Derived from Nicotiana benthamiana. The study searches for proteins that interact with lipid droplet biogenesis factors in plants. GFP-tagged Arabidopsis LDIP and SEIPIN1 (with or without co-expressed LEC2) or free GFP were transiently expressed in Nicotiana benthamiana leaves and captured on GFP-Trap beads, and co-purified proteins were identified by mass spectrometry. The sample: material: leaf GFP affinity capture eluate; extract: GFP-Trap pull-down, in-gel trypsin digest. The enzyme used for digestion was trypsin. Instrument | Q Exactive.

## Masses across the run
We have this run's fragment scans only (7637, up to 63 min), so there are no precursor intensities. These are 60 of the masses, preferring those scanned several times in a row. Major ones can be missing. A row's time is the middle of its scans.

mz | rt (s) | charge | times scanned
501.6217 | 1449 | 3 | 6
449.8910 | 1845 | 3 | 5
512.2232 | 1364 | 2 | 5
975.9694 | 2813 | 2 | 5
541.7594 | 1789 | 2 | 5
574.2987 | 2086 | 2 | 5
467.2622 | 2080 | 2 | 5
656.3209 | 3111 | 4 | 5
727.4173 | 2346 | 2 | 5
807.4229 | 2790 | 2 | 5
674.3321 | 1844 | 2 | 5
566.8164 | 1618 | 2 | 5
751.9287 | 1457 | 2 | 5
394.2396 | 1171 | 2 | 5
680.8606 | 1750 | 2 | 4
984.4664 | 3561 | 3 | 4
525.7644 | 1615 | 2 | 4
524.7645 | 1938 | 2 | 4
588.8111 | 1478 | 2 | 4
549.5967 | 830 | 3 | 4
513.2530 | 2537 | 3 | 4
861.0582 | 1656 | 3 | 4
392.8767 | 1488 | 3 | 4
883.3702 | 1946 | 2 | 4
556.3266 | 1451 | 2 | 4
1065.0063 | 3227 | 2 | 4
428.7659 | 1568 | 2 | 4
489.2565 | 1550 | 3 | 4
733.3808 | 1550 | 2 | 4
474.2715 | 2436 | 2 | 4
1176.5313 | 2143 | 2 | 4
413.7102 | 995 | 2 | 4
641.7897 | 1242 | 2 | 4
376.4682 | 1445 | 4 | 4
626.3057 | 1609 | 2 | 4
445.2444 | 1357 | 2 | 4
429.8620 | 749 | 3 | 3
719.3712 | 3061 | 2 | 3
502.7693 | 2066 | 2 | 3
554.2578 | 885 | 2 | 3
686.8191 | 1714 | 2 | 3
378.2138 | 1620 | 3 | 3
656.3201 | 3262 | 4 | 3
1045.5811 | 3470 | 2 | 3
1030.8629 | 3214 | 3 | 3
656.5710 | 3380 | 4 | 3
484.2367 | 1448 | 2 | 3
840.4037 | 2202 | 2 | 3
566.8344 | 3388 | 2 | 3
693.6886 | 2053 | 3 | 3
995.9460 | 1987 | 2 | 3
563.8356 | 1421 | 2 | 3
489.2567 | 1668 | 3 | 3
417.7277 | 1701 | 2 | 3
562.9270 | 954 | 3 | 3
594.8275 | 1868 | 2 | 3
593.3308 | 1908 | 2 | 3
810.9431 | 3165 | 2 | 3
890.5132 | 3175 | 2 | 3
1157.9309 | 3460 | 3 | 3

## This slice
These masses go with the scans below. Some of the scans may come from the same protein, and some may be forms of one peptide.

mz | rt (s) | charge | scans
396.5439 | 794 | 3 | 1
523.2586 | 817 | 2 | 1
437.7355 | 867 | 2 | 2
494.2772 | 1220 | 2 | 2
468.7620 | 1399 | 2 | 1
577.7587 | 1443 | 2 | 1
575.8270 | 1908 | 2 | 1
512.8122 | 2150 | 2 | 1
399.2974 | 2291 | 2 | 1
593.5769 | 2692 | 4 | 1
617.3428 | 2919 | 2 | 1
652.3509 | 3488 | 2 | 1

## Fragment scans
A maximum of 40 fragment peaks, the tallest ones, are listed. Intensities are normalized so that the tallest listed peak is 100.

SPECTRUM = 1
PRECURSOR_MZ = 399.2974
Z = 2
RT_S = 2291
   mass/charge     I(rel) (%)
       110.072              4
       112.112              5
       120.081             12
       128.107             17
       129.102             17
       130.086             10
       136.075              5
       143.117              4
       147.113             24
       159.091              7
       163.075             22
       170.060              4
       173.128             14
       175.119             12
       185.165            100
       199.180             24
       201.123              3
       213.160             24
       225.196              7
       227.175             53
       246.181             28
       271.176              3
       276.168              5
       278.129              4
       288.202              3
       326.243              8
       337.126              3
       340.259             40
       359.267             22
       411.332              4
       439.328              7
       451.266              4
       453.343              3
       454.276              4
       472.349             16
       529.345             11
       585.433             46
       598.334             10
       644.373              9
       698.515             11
Hits:
#1 VIIILVK (99%)
From: 6-phosphogluconate dehydrogenase, decarboxylating (LOC104224394, A0A1U7W6T5, Nicotiana sylvestris)
Identified fragments: 147.11 = y(1); 246.18 = y(2); 359.27 = y(3); 472.35 = y(4); 585.43 = y(5); 698.52 = y(6); 213.16 = b(2); 326.24 = b(3); 439.33 = b(4); 129.10 = y(1)-H2O; 130.09 = y(1)-NH3; 185.17 = a(2); 411.33 = a(4); 199.18 = int. II-CO; 227.18 = int. II; 340.26 = int. III; 453.34 = int. IIIL

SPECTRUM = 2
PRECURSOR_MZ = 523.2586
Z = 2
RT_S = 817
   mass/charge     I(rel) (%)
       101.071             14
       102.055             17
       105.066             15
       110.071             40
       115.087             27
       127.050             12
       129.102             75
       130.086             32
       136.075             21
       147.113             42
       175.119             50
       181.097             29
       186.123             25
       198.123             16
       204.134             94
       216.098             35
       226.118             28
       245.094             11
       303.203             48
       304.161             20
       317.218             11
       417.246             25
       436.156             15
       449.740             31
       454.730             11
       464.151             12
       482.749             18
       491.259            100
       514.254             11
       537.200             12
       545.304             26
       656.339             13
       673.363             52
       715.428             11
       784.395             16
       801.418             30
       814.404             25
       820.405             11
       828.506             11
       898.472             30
Hits:
#1 M(ox)PQQQLER (99%)
From: Ferredoxin--nitrite reductase, chloroplastic (nii3, Q76KB0, Nicotiana tabacum)
Identified fragments: 175.12 = y(1); 304.16 = y(2); 417.25 = y(3); 545.30 = y(4); 673.36 = y(5); 801.42 = y(6); 898.47 = y(7); 449.74 = y(7) 2+; 245.09 = b(2); 656.34 = y(5)-NH3; 784.40 = y(6)-NH3; 181.10 = b(2)-CH4SO; 491.26 = precursor-CH4SO 2+; 514.25 = precursor-H2O 2+; 101.07 = imm. Q; 102.06 = imm. E

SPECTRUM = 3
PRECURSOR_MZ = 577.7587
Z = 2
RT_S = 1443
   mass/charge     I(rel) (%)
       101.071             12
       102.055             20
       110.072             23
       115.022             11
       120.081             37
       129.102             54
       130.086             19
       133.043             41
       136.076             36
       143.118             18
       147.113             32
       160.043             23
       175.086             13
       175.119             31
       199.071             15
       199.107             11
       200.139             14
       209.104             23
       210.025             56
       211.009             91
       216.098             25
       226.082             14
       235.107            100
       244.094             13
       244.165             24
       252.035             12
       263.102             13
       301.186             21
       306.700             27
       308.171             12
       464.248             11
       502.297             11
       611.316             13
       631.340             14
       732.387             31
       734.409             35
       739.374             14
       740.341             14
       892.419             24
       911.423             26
Hits:
#1 NEGDGAFYGPK (99%)
From: Threonine--tRNA ligase, mitochondrial 1 (LOC107831509, A0AC58TJD2, Nicotiana tabacum)
Identified fragments: 147.11 = y(1); 244.17 = y(2); 301.19 = y(3); 464.25 = y(4); 611.32 = y(5); 739.37 = y(7); 911.42 = y(9); 244.09 = b(2); 129.10 = y(1)-H2O; 130.09 = y(1)-NH3; 226.08 = b(2)-H2O; 216.10 = a(2); 102.06 = imm. E; 120.08 = imm. F; 136.08 = imm. Y

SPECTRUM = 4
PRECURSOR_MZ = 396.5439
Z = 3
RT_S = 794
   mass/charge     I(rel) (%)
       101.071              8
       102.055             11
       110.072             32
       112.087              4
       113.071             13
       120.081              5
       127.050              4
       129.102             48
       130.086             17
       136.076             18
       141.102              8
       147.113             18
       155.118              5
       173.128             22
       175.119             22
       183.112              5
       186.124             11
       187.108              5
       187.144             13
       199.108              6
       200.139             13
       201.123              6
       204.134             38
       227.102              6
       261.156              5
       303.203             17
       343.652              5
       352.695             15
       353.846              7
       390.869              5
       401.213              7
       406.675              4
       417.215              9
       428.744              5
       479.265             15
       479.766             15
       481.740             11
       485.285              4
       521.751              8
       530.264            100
Hits: no peptide assigned

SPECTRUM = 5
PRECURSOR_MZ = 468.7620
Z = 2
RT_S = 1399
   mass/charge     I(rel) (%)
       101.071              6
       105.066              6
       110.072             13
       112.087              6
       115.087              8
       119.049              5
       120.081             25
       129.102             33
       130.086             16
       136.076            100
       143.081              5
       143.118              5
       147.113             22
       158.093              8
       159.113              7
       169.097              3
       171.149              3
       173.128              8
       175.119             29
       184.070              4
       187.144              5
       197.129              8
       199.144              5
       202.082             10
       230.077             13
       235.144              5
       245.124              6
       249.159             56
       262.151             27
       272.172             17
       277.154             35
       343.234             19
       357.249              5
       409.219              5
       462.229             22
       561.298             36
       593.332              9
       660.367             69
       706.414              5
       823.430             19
Hits:
#1 IYVVAESR (99%)
From: isoleucine--tRNA ligase (LOC104211948, A0A1U7VC65, Nicotiana sylvestris)
Identified fragments: 175.12 = y(1); 262.15 = y(2); 462.23 = y(4); 561.30 = y(5); 660.37 = y(6); 823.43 = y(7); 277.15 = b(2); 158.09 = y(1)-NH3; 245.12 = y(2)-NH3; 249.16 = a(2); 171.15 = int. VV-CO; 199.14 = int. VV; 112.09 = imm. R-NH3; 136.08 = imm. Y

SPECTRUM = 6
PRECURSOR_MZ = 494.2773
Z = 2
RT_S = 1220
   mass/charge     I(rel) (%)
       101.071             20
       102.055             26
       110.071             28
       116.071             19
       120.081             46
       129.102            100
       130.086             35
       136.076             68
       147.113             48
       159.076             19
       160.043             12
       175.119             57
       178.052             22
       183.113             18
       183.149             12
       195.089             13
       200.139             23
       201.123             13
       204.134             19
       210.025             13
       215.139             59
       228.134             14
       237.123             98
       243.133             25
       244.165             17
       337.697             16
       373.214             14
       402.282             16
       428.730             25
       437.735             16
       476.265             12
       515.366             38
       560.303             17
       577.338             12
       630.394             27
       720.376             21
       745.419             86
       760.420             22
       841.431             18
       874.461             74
Hits:
#1 IEDDLKVR (90%)
Identified fragments: 175.12 = y(1); 402.28 = y(3); 515.37 = y(4); 630.39 = y(5); 745.42 = y(6); 373.21 = y(6) 2+; 874.46 = y(7); 437.74 = y(7) 2+; 243.13 = b(2); 428.73 = y(7)-H2O 2+; 215.14 = a(2); 102.06 = imm. E

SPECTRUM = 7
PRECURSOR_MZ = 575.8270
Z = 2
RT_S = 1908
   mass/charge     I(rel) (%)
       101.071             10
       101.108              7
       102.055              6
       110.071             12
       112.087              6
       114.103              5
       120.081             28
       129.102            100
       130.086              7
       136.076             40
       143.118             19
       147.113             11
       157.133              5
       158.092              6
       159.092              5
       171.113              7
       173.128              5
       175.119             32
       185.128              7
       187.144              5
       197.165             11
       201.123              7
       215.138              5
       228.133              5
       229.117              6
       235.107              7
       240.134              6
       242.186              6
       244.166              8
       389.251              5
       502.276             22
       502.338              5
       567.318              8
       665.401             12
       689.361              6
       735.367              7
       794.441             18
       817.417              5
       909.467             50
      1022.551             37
Hits:
#1 KLDEYLLTR (99%)
From: Elongation factor 1-delta 1-like isoform X1 (LOC104238113, A0A1U7XW19, Nicotiana sylvestris)
Identified fragments: 175.12 = y(1); 389.25 = y(3); 502.34 = y(4); 665.40 = y(5); 794.44 = y(6); 909.47 = y(7); 1022.55 = y(8); 242.19 = b(2); 158.09 = y(1)-NH3; 101.11 = a(1); 567.32 = precursor-NH3 2+; 187.14 = int. LT-CO; 201.12 = int. LD-CO; 215.14 = int. LT; 229.12 = int. LD; 102.06 = imm. E; 112.09 = imm. R-NH3; 136.08 = imm. Y

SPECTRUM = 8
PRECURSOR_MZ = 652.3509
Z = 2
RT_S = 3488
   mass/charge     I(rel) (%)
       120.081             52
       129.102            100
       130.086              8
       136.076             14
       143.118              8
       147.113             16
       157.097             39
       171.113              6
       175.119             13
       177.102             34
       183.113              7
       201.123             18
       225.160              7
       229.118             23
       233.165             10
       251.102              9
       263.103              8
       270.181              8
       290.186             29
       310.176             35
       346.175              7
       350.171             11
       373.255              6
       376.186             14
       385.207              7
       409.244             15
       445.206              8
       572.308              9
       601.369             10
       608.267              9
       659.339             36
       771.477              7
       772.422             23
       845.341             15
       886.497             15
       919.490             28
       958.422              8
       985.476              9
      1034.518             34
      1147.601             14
Hits:
#1 GVLDFISYVYK (99%)
From: Threonine--tRNA ligase, mitochondrial 1 (LOC107831509, A0AC58TJD2, Nicotiana tabacum)
Identified fragments: 147.11 = y(1); 310.18 = y(2); 409.24 = y(3); 572.31 = y(4); 659.34 = y(5); 772.42 = y(6); 919.49 = y(7); 1034.52 = y(8); 1147.60 = y(9); 157.10 = b(2); 270.18 = b(3); 385.21 = b(4); 130.09 = y(1)-NH3; 129.10 = a(2); 183.11 = int. IS-H2O; 201.12 = int. IS; 229.12 = int. LD; 251.10 = int. SY; 263.10 = int. DF; 350.17 = int. SYV; 376.19 = int. LDF; 120.08 = imm. F; 136.08 = imm. Y
Looks chimeric with: GHYTEGAELIDAVLDVVR, charge 3, m/z 653.01; its peaks: 175.12 = y(1); 373.26 = y(3); 601.37 = y(5); 771.48 = y(7); 845.34 = b(8); 886.50 = y(8); 958.42 = b(9)

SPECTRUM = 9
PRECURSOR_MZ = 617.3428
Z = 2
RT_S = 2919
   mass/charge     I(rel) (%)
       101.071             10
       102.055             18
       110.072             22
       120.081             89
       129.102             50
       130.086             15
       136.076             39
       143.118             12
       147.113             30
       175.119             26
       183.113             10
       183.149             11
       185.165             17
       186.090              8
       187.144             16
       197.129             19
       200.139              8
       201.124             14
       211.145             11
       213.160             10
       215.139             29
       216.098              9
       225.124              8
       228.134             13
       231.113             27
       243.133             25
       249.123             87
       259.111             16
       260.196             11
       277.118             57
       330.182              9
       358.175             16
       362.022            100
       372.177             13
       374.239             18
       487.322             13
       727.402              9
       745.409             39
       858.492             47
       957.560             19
Hits:
#1 EFVLEELNIK (99%)
From: isoleucine--tRNA ligase (LOC104211948, A0A1U7VC65, Nicotiana sylvestris)
Identified fragments: 147.11 = y(1); 260.20 = y(2); 374.24 = y(3); 487.32 = y(4); 745.41 = y(6); 858.49 = y(7); 957.56 = y(8); 277.12 = b(2); 129.10 = y(1)-H2O; 130.09 = y(1)-NH3; 727.40 = y(6)-H2O; 259.11 = b(2)-H2O; 358.18 = b(3)-H2O; 102.06 = a(1); 249.12 = a(2); 185.17 = int. VL-CO; 200.14 = int. LN-CO; 213.16 = int. VL; 215.14 = int. LE-CO; 225.12 = int. LE-H2O; 228.13 = int. LN; 243.13 = int. LE; 372.18 = int. LEE; 120.08 = imm. F

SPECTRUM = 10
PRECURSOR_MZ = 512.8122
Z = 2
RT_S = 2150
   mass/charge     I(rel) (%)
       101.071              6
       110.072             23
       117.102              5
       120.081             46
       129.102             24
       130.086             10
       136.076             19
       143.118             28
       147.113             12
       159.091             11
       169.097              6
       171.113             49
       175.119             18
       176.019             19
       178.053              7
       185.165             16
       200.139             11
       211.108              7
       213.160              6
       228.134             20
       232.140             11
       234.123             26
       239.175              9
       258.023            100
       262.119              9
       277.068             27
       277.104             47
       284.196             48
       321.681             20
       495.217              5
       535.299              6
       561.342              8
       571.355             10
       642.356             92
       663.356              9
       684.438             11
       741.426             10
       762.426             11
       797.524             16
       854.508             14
Hits:
#1 AVLVPALEGR (99%)
From: RNA helicase (LOC107821343, A0A1S4CPU2, Nicotiana tabacum)
Identified fragments: 175.12 = y(1); 232.14 = y(2); 642.36 = y(6); 321.68 = y(6) 2+; 741.43 = y(7); 854.51 = y(8); 171.11 = b(2); 284.20 = b(3); 143.12 = a(2)

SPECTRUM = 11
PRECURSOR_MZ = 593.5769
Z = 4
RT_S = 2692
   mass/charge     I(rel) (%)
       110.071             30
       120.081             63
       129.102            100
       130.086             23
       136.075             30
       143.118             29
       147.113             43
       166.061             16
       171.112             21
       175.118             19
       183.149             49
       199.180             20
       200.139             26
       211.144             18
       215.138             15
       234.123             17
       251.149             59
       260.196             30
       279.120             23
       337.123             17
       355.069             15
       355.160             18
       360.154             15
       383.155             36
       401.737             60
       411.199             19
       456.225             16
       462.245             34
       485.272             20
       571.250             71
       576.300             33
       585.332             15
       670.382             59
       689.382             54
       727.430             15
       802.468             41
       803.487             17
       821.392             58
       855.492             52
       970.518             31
Hits: no confident match

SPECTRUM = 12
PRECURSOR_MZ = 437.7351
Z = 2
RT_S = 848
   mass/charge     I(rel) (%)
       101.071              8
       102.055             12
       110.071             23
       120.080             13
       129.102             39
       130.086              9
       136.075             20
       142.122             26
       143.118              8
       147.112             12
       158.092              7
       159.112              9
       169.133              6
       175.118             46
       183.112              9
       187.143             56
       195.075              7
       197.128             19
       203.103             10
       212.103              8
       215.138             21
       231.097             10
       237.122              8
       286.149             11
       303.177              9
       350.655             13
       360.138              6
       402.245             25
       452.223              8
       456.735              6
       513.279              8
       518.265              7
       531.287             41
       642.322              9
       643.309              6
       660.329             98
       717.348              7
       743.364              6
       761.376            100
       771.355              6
Hits:
#1 ITEEVQR (99%)
From: Ferredoxin--nitrite reductase, chloroplastic (nii3, Q76KB0, Nicotiana tabacum)
Identified fragments: 175.12 = y(1); 303.18 = y(2); 402.25 = y(3); 531.29 = y(4); 660.33 = y(5); 761.38 = y(6); 215.14 = b(2); 158.09 = y(1)-NH3; 286.15 = y(2)-NH3; 513.28 = y(4)-H2O; 642.32 = y(5)-H2O; 743.36 = y(6)-H2O; 197.13 = b(2)-H2O; 187.14 = a(2); 203.10 = int. TE-CO; 231.10 = int. TE; 360.14 = int. TEE; 101.07 = imm. Q; 102.06 = imm. E

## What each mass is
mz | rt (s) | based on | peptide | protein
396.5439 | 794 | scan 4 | no label | -
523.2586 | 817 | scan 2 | M(ox)PQQQLER | nii3
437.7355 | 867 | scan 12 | ITEEVQR | nii3
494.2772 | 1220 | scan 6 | IEDDLKVR | -
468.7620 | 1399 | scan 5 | IYVVAESR | isoleucine--tRNA ligase (A0A1U7VC65)
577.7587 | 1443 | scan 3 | NEGDGAFYGPK | Threonine--tRNA ligase, mitochondrial 1 (A0AC58TJD2)
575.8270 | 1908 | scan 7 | KLDEYLLTR | Elongation factor 1-delta 1-like isoform X1 (A0A1U7XW19)
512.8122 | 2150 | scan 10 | AVLVPALEGR | RNA helicase (A0A1S4CPU2)
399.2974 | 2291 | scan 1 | VIIILVK | 6-phosphogluconate dehydrogenase, decarboxylating (A0A1U7W6T5)
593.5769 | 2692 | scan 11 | no label | -
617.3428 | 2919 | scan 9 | EFVLEELNIK | isoleucine--tRNA ligase (A0A1U7VC65)
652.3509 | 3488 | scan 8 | GVLDFISYVYK | Threonine--tRNA ligase, mitochondrial 1 (A0AC58TJD2)

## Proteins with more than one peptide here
- Scans 2 and 12: 2 peptides of Ferredoxin--nitrite reductase, chloroplastic (nii3, Q76KB0, Nicotiana tabacum). These scans cover residues 355-362 and 485-491 of its 587 residues.
- Scans 3 and 8: 2 peptides of Threonine--tRNA ligase, mitochondrial 1 (LOC107831509, A0AC58TJD2, Nicotiana tabacum). These scans cover residues 488-498 and 543-553 of its 725 residues.
- Scans 5 and 9: 2 peptides of isoleucine--tRNA ligase (LOC104211948, A0A1U7VC65, Nicotiana sylvestris). These scans cover residues 257-264 and 896-905 of its 1182 residues.